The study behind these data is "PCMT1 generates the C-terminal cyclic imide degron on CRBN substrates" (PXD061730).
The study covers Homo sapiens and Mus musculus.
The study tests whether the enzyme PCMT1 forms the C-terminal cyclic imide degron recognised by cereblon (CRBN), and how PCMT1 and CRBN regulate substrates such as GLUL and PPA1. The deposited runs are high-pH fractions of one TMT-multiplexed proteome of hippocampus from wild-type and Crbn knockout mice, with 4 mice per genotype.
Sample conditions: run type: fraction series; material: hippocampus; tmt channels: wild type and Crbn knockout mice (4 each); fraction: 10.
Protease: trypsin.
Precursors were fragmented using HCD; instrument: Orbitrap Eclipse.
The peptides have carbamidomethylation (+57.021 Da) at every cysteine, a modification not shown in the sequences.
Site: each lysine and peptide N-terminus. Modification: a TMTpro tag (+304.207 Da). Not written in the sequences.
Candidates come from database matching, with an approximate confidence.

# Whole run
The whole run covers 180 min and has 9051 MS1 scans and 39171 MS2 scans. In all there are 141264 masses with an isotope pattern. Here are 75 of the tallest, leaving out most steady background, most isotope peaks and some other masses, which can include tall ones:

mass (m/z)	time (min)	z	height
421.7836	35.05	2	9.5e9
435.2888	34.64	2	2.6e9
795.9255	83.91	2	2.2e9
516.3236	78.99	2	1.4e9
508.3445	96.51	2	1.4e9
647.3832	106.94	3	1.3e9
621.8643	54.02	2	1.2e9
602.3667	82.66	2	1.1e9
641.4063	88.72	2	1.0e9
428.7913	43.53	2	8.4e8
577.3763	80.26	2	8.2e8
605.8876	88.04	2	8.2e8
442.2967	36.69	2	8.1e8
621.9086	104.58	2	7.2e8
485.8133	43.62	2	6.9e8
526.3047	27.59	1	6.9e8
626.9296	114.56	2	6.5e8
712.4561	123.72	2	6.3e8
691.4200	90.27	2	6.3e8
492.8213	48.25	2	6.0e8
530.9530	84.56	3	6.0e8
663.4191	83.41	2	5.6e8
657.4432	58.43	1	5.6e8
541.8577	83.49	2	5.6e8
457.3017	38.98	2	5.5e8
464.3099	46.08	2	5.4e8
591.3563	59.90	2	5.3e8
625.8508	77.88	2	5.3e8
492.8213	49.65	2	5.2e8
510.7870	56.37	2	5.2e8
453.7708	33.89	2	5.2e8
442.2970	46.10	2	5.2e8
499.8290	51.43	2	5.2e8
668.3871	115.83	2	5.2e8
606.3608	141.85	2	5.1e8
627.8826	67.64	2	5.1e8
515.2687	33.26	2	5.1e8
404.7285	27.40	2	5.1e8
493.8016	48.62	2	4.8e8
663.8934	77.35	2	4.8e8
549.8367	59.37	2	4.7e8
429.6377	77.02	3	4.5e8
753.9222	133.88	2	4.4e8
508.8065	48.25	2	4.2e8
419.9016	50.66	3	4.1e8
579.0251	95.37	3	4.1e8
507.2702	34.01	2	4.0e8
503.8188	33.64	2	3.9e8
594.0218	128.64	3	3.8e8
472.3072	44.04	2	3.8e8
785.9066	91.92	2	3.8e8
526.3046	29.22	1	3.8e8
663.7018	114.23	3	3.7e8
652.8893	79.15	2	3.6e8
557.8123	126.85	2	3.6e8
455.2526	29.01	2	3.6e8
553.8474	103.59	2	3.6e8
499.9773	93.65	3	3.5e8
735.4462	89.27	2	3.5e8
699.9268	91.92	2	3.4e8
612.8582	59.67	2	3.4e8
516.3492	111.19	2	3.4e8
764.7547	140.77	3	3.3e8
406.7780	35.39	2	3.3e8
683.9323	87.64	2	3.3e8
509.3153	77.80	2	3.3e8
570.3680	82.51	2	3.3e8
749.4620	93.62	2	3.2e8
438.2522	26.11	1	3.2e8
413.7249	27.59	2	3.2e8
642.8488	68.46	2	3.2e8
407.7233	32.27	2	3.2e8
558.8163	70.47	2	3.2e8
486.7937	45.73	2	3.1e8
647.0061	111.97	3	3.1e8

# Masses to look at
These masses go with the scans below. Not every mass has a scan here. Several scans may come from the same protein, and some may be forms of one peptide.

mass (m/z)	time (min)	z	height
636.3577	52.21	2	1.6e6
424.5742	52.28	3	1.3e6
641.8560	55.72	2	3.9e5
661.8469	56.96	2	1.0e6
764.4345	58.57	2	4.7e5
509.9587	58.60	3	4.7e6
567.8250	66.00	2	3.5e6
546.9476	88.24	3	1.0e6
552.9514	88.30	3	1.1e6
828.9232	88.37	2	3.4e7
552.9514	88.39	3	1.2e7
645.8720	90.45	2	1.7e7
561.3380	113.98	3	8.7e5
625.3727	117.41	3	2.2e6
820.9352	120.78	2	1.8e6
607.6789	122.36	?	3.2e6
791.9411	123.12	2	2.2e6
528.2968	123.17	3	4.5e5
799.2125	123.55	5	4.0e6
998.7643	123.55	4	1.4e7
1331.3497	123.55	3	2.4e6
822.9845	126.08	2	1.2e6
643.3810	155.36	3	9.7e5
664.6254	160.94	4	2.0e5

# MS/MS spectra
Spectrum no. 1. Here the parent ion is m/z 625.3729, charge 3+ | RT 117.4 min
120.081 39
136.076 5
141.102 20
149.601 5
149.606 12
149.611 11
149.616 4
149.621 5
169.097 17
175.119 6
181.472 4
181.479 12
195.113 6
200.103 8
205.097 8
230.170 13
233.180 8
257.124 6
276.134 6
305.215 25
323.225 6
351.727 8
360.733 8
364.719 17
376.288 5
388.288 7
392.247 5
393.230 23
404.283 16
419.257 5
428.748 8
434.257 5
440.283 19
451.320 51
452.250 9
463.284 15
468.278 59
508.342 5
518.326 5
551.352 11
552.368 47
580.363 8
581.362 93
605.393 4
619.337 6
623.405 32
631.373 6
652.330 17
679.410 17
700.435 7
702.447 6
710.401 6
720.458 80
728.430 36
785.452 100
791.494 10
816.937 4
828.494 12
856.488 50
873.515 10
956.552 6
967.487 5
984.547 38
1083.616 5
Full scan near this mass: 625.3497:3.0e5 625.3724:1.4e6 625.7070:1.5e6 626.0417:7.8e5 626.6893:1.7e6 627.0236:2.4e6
Fragment assignments: 451.320 y1, 552.368 y2, 623.405 y3, 720.458 y4, 360.733 y4 2+, 791.494 y5, 468.278 b1, 581.362 b2, 728.430 b3, 785.452 b4, 856.488 b5, 984.547 b6, 1083.616 b7, 605.393 y3-H2O, 702.447 y4-H2O, 351.727 y4-H2O 2+, 440.283 a1, 700.435 a3, 828.494 a5, 956.552 a6, 141.102 internal AP-CO, 169.097 internal AP, 200.103 internal AQ, 205.097 internal FG, 257.124 internal GAQ, 276.134 internal FGA, 120.081 imm(F), 136.076 imm(Y), 305.215 cleaved tag
Suggested sequence: YIFGAQVAPATK (very high)

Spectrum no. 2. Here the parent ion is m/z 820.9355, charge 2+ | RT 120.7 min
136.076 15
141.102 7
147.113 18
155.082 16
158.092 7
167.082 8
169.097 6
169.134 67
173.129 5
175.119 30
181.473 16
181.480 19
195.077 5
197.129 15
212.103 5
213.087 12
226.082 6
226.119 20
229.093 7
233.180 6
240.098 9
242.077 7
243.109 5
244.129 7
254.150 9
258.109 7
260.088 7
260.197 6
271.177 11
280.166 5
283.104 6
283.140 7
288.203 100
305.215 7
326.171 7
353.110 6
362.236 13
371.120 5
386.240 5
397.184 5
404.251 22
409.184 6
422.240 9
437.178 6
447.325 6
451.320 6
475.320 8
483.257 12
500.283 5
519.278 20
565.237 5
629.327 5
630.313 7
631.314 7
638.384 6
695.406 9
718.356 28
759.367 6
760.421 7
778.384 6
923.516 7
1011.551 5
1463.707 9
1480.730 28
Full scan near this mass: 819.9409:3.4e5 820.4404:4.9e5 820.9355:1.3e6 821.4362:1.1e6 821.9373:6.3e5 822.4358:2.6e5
Fragment assignments: 175.119 y1, 288.203 y2, 500.283 y4, 718.356 y6, 362.236 b1, 475.320 b2, 638.384 b3, 695.406 b4, 923.516 b6, 158.092 y1-NH3, 271.177 y2-NH3, 483.257 y4-NH3, 447.325 a2, 326.171 internal PDL, 136.076 imm(Y), 305.215 cleaved tag
Suggested sequence: GLYGIDSMPDLR (very high)

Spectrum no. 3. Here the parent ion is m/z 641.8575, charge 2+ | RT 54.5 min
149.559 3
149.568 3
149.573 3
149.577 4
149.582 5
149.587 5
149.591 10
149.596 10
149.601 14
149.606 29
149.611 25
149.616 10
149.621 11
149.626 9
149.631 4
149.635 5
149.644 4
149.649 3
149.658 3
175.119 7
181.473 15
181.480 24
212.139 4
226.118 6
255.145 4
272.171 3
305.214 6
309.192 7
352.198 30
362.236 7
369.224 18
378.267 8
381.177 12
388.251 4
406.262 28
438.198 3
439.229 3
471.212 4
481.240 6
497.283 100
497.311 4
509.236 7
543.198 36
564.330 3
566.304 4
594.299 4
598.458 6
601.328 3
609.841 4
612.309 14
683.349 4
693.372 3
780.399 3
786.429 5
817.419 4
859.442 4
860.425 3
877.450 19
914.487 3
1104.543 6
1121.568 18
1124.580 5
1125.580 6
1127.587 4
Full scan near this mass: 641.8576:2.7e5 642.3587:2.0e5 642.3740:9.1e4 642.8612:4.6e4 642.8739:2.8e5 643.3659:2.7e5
Fragment assignments: 175.119 y1, 272.171 y2, 369.224 y3, 497.283 y5, 612.309 y6, 683.349 y7, 780.399 y8, 877.450 y9, 439.229 y9 2+, 406.262 b1, 786.429 b5, 914.487 b7, 255.145 y2-NH3, 352.198 y3-NH3, 860.425 y9-NH3, 378.267 a1, 226.118 internal GAP, 381.177 internal PPAN(deam), 438.198 internal PPAN(deam)G, 509.236 internal PPAN(deam)GA, 305.214 cleaved tag
Suggested sequence: TPPAN(deam)GAPPR (very high)

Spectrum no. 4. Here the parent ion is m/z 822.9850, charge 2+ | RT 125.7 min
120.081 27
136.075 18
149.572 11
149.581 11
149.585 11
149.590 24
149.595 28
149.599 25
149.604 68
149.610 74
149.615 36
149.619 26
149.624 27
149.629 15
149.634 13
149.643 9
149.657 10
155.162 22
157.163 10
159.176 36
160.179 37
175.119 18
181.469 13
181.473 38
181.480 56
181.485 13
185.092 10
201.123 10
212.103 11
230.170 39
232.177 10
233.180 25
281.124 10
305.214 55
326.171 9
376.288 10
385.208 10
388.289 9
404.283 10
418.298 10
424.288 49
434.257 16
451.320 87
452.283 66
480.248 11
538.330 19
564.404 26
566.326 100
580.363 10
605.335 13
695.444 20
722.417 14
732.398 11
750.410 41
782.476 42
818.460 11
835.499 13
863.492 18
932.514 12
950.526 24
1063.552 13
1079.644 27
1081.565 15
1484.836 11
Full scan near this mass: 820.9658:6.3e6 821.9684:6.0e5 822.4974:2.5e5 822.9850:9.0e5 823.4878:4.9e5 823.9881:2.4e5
Fragment assignments: 451.320 y1, 564.404 y2, 695.444 y3, 782.476 y4, 1079.644 y7, 452.283 b1, 566.326 b2, 750.410 b4, 863.492 b5, 950.526 b6, 1081.565 b7, 732.398 b4-H2O, 932.514 b6-H2O, 1063.552 b7-H2O, 424.288 a1, 538.330 a2, 722.417 a4, 835.499 a5, 385.208 internal PSIS, 120.081 imm(F), 305.214 cleaved tag
Suggested sequence: FNPSISMIK (very high)

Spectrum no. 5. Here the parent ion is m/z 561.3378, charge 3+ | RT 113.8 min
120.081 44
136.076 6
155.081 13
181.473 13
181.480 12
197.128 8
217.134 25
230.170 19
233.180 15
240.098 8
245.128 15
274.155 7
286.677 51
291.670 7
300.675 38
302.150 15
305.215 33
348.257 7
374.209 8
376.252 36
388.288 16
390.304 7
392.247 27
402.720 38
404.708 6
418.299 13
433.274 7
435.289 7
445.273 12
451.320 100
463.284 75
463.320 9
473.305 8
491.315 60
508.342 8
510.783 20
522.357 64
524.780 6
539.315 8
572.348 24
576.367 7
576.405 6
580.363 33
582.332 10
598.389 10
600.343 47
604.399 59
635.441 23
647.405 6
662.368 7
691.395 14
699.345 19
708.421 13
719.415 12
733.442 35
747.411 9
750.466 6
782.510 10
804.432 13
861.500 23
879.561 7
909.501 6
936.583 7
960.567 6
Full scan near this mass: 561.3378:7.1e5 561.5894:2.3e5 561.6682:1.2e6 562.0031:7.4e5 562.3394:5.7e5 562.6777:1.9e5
Fragment assignments: 451.320 y1, 580.363 y2, 708.421 y3, 392.247 b1, 491.315 b2, 604.399 b3, 733.442 b4, 861.500 b5, 691.395 y3-NH3, 473.305 b2-H2O, 463.320 a2, 576.405 a3, 305.215 cleaved tag
Suggested sequence: SVLEQLQEK (very high)
Looks chimeric with: ASHFGPFIAK [z=3] - 463.284 b2, 522.357 y2, 600.343 b3, 635.441 y3, 747.411 b4, 782.510 y4, 804.432 b5, 879.561 y5, 936.583 y6

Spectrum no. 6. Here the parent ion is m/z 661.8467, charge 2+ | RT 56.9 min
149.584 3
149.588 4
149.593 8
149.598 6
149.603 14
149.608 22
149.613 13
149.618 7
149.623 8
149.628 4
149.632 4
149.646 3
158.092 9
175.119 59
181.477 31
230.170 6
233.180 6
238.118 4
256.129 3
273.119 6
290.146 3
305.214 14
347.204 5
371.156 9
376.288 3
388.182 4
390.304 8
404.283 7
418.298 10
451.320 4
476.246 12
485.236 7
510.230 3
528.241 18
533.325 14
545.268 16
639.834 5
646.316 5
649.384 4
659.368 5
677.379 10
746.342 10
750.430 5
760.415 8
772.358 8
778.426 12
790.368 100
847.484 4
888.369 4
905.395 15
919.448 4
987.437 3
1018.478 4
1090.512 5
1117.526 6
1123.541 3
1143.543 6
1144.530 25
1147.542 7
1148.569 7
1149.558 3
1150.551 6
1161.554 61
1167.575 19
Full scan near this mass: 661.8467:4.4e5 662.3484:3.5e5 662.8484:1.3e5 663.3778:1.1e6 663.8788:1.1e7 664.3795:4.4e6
Fragment assignments: 175.119 y1, 290.146 y2, 545.268 y5, 646.316 y6, 790.368 y8, 905.395 y9, 418.298 b1, 533.325 b2, 677.379 b4, 778.426 b5, 1148.569 b9, 158.092 y1-NH3, 273.119 y2-NH3, 528.241 y5-NH3, 772.358 y8-H2O, 888.369 y9-NH3, 659.368 b4-H2O, 760.415 b5-H2O, 390.304 a1, 649.384 a4, 750.430 a5, 238.118 internal PSA-H2O, 256.129 internal PSA, 371.156 internal PSAD, 305.214 cleaved tag
Suggested sequence: IDGSTPSADR (very high)

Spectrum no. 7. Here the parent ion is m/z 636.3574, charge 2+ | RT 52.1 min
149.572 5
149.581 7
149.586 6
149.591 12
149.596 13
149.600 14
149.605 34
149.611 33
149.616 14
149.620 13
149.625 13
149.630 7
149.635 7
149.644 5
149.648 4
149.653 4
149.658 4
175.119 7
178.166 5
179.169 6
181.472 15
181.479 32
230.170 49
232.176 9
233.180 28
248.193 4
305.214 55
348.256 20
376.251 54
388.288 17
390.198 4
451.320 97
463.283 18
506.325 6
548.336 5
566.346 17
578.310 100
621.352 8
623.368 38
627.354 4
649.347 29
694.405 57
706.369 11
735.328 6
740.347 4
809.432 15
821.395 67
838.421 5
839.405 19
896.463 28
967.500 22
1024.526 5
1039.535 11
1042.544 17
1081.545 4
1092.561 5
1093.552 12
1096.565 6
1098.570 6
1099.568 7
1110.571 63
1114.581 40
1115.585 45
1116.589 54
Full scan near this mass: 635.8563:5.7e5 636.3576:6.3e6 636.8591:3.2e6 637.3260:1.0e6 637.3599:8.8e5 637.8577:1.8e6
Fragment assignments: 451.320 y1, 566.346 y2, 623.368 y3, 694.405 y4, 809.432 y5, 896.463 y6, 376.251 b1, 463.283 b2, 578.310 b3, 649.347 b4, 706.369 b5, 821.395 b6, 548.336 y2-H2O, 348.256 a1, 621.352 a4, 627.354 p-H2O 2+, 305.214 cleaved tag
Suggested sequence: ASDAGDK (very high)

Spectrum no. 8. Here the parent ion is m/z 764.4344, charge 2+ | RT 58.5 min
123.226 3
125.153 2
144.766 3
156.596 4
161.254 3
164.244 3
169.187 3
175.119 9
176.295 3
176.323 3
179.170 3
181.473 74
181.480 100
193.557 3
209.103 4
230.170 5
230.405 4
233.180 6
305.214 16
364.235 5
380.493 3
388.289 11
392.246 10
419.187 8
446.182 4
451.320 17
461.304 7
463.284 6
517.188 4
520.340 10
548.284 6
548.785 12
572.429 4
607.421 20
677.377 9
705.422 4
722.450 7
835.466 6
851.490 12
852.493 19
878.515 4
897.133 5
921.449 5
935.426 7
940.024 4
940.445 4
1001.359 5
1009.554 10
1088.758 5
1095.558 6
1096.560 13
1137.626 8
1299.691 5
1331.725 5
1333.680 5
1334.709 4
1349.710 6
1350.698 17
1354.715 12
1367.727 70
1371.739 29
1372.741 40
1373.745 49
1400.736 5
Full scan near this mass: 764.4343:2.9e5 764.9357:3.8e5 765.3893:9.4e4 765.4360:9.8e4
Fragment assignments: 451.320 y1, 607.421 y2, 722.450 y3, 851.490 y4, 392.246 b1, 463.284 b2, 677.377 b4, 921.449 b6, 705.422 y3-NH3, 305.214 cleaved tag
Suggested sequence: SAVDEDRK (high)

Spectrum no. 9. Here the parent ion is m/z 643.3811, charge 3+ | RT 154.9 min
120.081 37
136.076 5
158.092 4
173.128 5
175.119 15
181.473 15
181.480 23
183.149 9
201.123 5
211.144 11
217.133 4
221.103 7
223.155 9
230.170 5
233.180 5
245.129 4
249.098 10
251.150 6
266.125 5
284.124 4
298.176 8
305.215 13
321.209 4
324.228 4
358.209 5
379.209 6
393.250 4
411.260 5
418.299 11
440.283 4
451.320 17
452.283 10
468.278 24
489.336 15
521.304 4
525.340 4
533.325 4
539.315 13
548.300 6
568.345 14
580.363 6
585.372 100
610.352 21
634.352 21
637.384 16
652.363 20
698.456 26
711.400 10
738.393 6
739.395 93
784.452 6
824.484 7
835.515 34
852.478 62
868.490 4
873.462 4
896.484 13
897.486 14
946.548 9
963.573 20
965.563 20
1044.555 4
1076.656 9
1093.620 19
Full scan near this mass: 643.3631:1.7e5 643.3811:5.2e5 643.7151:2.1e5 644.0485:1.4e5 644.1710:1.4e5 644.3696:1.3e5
Fragment assignments: 175.119 y1, 585.372 y5, 698.456 y6, 835.515 y7, 963.573 y8, 1076.656 y9, 452.283 b1, 539.315 b2, 610.352 b3, 739.395 b4, 852.478 b5, 965.563 b6, 1093.620 b7, 158.092 y1-NH3, 358.209 y3-NH3, 568.345 y5-NH3, 946.548 y8-NH3, 521.304 b2-H2O, 711.400 a4, 824.484 a5, 637.384 p-H2O 3+, 173.128 internal LS-CO, 183.149 internal IP-CO, 201.123 internal LS, 211.144 internal IP, 223.155 internal HI-CO, 251.150 internal HI, 266.125 internal QH, 298.176 internal PLS, 324.228 internal IPL, 379.209 internal IQH, 411.260 internal IPLS, 120.081 imm(F), 305.215 cleaved tag
Suggested sequence: FSAELIQHIPLSLR (very high)

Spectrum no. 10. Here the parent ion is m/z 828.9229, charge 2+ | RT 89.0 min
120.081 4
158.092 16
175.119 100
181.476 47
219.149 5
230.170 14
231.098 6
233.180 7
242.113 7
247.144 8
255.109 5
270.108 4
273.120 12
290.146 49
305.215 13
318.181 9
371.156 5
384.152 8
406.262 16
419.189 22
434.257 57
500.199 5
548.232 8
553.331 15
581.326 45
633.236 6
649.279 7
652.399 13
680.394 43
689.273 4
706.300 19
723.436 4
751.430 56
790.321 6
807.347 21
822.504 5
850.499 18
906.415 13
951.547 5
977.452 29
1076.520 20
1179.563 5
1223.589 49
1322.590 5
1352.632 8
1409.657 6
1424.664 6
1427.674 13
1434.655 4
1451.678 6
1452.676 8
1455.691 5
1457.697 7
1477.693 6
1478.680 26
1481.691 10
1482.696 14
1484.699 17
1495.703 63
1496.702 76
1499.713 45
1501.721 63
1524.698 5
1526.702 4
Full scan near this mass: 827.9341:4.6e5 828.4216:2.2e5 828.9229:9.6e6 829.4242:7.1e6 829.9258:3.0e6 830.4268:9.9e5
Fragment assignments: 175.119 y1, 290.146 y2, 419.189 y3, 548.232 y4, 649.279 y5, 706.300 y6, 807.347 y7, 906.415 y8, 977.452 y9, 1076.520 y10, 1223.589 y11, 434.257 b1, 581.326 b2, 680.394 b3, 751.430 b4, 850.499 b5, 951.547 b6, 158.092 y1-NH3, 273.120 y2-NH3, 689.273 y6-NH3, 790.321 y7-NH3, 406.262 a1, 553.331 a2, 652.399 a3, 723.436 a4, 822.504 a5, 219.149 internal FV-CO, 231.098 internal TE, 247.144 internal FV, 318.181 internal FVA, 120.081 imm(F), 305.215 cleaved tag
Suggested sequence: EFVAVTGTEEDR (very high)

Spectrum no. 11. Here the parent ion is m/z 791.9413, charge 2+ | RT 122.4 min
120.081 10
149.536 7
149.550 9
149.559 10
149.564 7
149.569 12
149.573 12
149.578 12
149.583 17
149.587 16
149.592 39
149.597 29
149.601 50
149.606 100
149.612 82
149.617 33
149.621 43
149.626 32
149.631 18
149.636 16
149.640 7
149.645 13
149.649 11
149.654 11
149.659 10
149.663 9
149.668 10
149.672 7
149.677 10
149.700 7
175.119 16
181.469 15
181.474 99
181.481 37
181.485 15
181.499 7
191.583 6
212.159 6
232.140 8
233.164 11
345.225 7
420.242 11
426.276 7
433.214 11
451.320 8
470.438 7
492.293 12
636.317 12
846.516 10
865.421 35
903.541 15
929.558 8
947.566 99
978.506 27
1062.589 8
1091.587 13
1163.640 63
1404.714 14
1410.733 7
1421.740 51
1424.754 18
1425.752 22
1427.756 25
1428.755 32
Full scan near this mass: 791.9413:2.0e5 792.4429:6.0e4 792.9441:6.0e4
Fragment assignments: 175.119 y1, 232.140 y2, 345.225 y3, 492.293 y4, 846.516 y8, 947.566 y9, 1062.589 y10, 1163.640 y11, 420.242 b1, 636.317 b3, 865.421 b6, 978.506 b7, 1091.587 b8, 929.558 y9-H2O, 120.081 imm(F)
Suggested sequence: DTDTGALLFIGR (very high)

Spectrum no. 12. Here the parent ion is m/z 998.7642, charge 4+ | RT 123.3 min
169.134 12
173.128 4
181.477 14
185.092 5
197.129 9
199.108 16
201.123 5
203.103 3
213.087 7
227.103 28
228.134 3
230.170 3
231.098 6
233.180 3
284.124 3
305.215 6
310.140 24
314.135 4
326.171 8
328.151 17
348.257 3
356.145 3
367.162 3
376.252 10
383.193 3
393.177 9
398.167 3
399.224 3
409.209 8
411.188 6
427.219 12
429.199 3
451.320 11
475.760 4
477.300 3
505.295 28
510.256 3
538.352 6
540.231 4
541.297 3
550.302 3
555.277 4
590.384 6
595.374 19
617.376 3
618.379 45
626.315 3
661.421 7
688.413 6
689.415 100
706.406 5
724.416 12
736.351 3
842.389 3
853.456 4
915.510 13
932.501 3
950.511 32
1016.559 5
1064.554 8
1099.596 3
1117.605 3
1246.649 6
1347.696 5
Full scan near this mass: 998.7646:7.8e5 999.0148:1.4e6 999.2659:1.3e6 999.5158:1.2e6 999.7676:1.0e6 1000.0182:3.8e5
Fragment assignments: 451.320 y1, 538.352 y2, 595.374 y3, 724.416 y4, 853.456 y5, 950.511 y6, 475.760 y6 2+, 1064.554 y7, 376.252 b1, 505.295 b2, 618.379 b3, 689.415 b4, 915.510 b6, 1016.559 b7, 1117.605 b8, 1246.649 b9, 1347.696 b10, 706.406 y4-H2O, 932.501 y6-H2O, 1099.596 b8-H2O, 348.257 a1, 477.300 a2, 590.384 a3, 661.421 a4, 169.134 internal PV-CO, 173.128 internal TV-CO, 185.092 internal TT-H2O, 197.129 internal PV, 199.108 internal TP, 201.123 internal TV, 203.103 internal TT, 213.087 internal ET-H2O, 227.103 internal PE, 228.134 internal VQ, 231.098 internal ET, 310.140 internal PET-H2O, 326.171 internal PVE, 328.151 internal PET, 356.145 internal PEE, 427.219 internal ETPV, 429.199 internal PETT, 555.277 internal PETVQ, 626.315 internal PETVQA, 305.215 cleaved tag
Suggested sequence: AELAPETTETPVETPETVQATDLSLNPEEGSK (very high)

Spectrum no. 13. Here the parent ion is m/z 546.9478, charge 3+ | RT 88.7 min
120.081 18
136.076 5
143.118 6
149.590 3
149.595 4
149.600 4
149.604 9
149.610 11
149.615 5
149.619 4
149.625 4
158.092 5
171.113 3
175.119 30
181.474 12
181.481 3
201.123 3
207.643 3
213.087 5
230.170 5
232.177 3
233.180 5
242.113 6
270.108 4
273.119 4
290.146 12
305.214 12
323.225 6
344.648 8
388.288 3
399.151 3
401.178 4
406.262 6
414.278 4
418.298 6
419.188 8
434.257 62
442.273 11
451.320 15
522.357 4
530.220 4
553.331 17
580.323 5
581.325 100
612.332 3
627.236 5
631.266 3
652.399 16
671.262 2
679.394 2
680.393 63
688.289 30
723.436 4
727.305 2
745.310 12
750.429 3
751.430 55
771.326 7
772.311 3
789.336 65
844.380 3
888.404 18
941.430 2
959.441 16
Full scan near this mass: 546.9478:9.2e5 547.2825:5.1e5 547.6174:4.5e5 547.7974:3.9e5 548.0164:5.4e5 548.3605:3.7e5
Compared with scan 10, this peptide measures about 18.01 Da lighter. Shared peaks include scan 10's b1, b2, b3, b4, y1, y2 and y3. Moved by the same mass: that scan's y5 to 631.266, y6 to 688.289, y7 to 789.336, y8 to 888.404, y9 to 959.441.
Fragment assignments: 175.119 y1, 290.146 y2, 419.188 y3, 631.266 y5, 688.289 y6, 344.648 y6 2+, 789.336 y7, 888.404 y8, 959.441 y9, 434.257 b1, 581.325 b2, 680.393 b3, 751.430 b4, 158.092 y1-NH3, 273.119 y2-NH3, 401.178 y3-H2O, 530.220 y4-H2O, 671.262 y6-NH3, 771.326 y7-H2O, 772.311 y7-NH3, 941.430 y9-H2O, 406.262 a1, 553.331 a2, 652.399 a3, 723.436 a4, 143.118 internal VA-CO, 171.113 internal VA, 201.123 internal VT, 213.087 internal T(-h2o)E, 242.113 internal TGT(-h2o), 270.108 internal GT(-h2o)E, 399.151 internal GT(-h2o)EE, 120.081 imm(F), 305.214 cleaved tag
Suggested sequence: EFVAVTGT(-h2o)EEDR (low); alternatively EFVAVTGTE(-h2o)EDR (very low)
The site of the modification is ambiguous.

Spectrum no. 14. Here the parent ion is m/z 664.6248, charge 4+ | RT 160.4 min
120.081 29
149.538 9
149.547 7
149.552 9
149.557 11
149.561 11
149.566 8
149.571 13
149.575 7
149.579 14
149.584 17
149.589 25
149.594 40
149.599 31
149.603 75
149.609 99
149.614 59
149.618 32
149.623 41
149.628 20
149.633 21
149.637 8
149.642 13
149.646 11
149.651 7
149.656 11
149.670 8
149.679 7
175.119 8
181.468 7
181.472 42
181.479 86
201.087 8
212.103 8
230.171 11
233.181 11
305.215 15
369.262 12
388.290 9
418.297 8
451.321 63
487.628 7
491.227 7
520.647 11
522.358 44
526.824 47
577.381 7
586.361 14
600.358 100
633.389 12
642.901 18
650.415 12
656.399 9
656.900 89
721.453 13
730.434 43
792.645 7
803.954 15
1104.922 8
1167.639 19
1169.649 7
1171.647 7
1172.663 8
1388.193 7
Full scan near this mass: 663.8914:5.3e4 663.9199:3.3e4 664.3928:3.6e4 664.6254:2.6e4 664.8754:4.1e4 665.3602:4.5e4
Fragment assignments: 451.321 y1, 522.358 y2, 650.415 y3, 721.453 y4, 369.262 b1 2+, 526.824 b3 2+, 600.358 b4 2+, 656.900 b5 2+, 730.434 b6 2+, 803.954 b7 2+, 633.389 y3-NH3, 120.081 imm(F), 305.215 cleaved tag
Suggested sequence: KWEFIFM(ox)QAEAQAK (very high)

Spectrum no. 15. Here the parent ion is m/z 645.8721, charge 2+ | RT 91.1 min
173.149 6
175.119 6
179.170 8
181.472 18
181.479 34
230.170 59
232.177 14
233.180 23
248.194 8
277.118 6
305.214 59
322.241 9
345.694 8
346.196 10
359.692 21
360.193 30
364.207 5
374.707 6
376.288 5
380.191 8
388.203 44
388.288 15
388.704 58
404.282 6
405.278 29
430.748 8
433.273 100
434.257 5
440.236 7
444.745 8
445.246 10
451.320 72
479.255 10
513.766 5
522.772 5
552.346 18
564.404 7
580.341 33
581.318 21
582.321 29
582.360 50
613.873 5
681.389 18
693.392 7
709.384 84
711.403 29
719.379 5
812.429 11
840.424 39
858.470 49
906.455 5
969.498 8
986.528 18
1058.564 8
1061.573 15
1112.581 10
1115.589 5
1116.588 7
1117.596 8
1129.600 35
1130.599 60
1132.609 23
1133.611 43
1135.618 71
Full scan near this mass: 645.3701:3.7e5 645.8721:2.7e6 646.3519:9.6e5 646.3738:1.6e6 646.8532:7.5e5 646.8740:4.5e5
Fragment assignments: -
Suggested sequence: not identified

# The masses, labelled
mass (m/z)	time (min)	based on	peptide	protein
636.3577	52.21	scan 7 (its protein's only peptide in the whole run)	ASDAGDK	Dlgap4 (rests on one peptide)
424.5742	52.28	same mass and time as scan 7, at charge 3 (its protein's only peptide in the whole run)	ASDAGDK	Dlgap4 (rests on one peptide)
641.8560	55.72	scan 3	TPPAN(deam)GAPPR	Prrt2
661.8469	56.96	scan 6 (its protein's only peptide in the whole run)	IDGSTPSADR	Smarcal1 (rests on one peptide)
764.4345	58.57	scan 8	SAVDEDRK	Cul2
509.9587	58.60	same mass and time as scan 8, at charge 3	SAVDEDRK	Cul2
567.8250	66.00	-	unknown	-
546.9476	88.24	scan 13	EFVAVTGT(-h2o)EEDR (site uncertain)	Nsfl1c
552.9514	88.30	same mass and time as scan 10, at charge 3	EFVAVTGTEEDR	Nsfl1c
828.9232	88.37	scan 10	EFVAVTGTEEDR	Nsfl1c
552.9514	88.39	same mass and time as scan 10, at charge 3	EFVAVTGTEEDR	Nsfl1c
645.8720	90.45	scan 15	unknown	-
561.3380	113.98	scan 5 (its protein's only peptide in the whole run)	SVLEQLQEK	Brd1 (rests on one peptide)
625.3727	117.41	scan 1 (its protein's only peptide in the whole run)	YIFGAQVAPATK	PCDH9 (rests on one peptide)
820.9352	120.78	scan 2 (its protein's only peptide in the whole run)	GLYGIDSMPDLR	Unc13b (or a close relative) (rests on one peptide)
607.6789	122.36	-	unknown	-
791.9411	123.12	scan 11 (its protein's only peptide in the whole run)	DTDTGALLFIGR	Serpinf1 (rests on one peptide)
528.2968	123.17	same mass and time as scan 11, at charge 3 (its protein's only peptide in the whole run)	DTDTGALLFIGR	Serpinf1 (rests on one peptide)
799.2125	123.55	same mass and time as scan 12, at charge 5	AELAPETTETPVETPETVQATDLSLNPEEGSK	Prrt2
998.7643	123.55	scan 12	AELAPETTETPVETPETVQATDLSLNPEEGSK	Prrt2
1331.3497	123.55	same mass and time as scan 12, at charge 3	AELAPETTETPVETPETVQATDLSLNPEEGSK	Prrt2
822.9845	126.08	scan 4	FNPSISMIK	Cul2
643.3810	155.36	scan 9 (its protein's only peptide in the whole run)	FSAELIQHIPLSLR	Supv3l1 (rests on one peptide)
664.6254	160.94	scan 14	KWEFIFM(ox)QAEAQAK	Rgs7

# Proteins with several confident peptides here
- Scans 3 and 12: 2 peptides of Proline-rich transmembrane protein 2 (Prrt2, E9PUL5). These scans cover residues 65-96 and 214-223 of its 346 residues.
- Scans 4 and 8: 2 peptides of Cullin-2 (Cul2, Q9D4H8). These scans cover residues 670-677 and 711-719 of its 745 residues.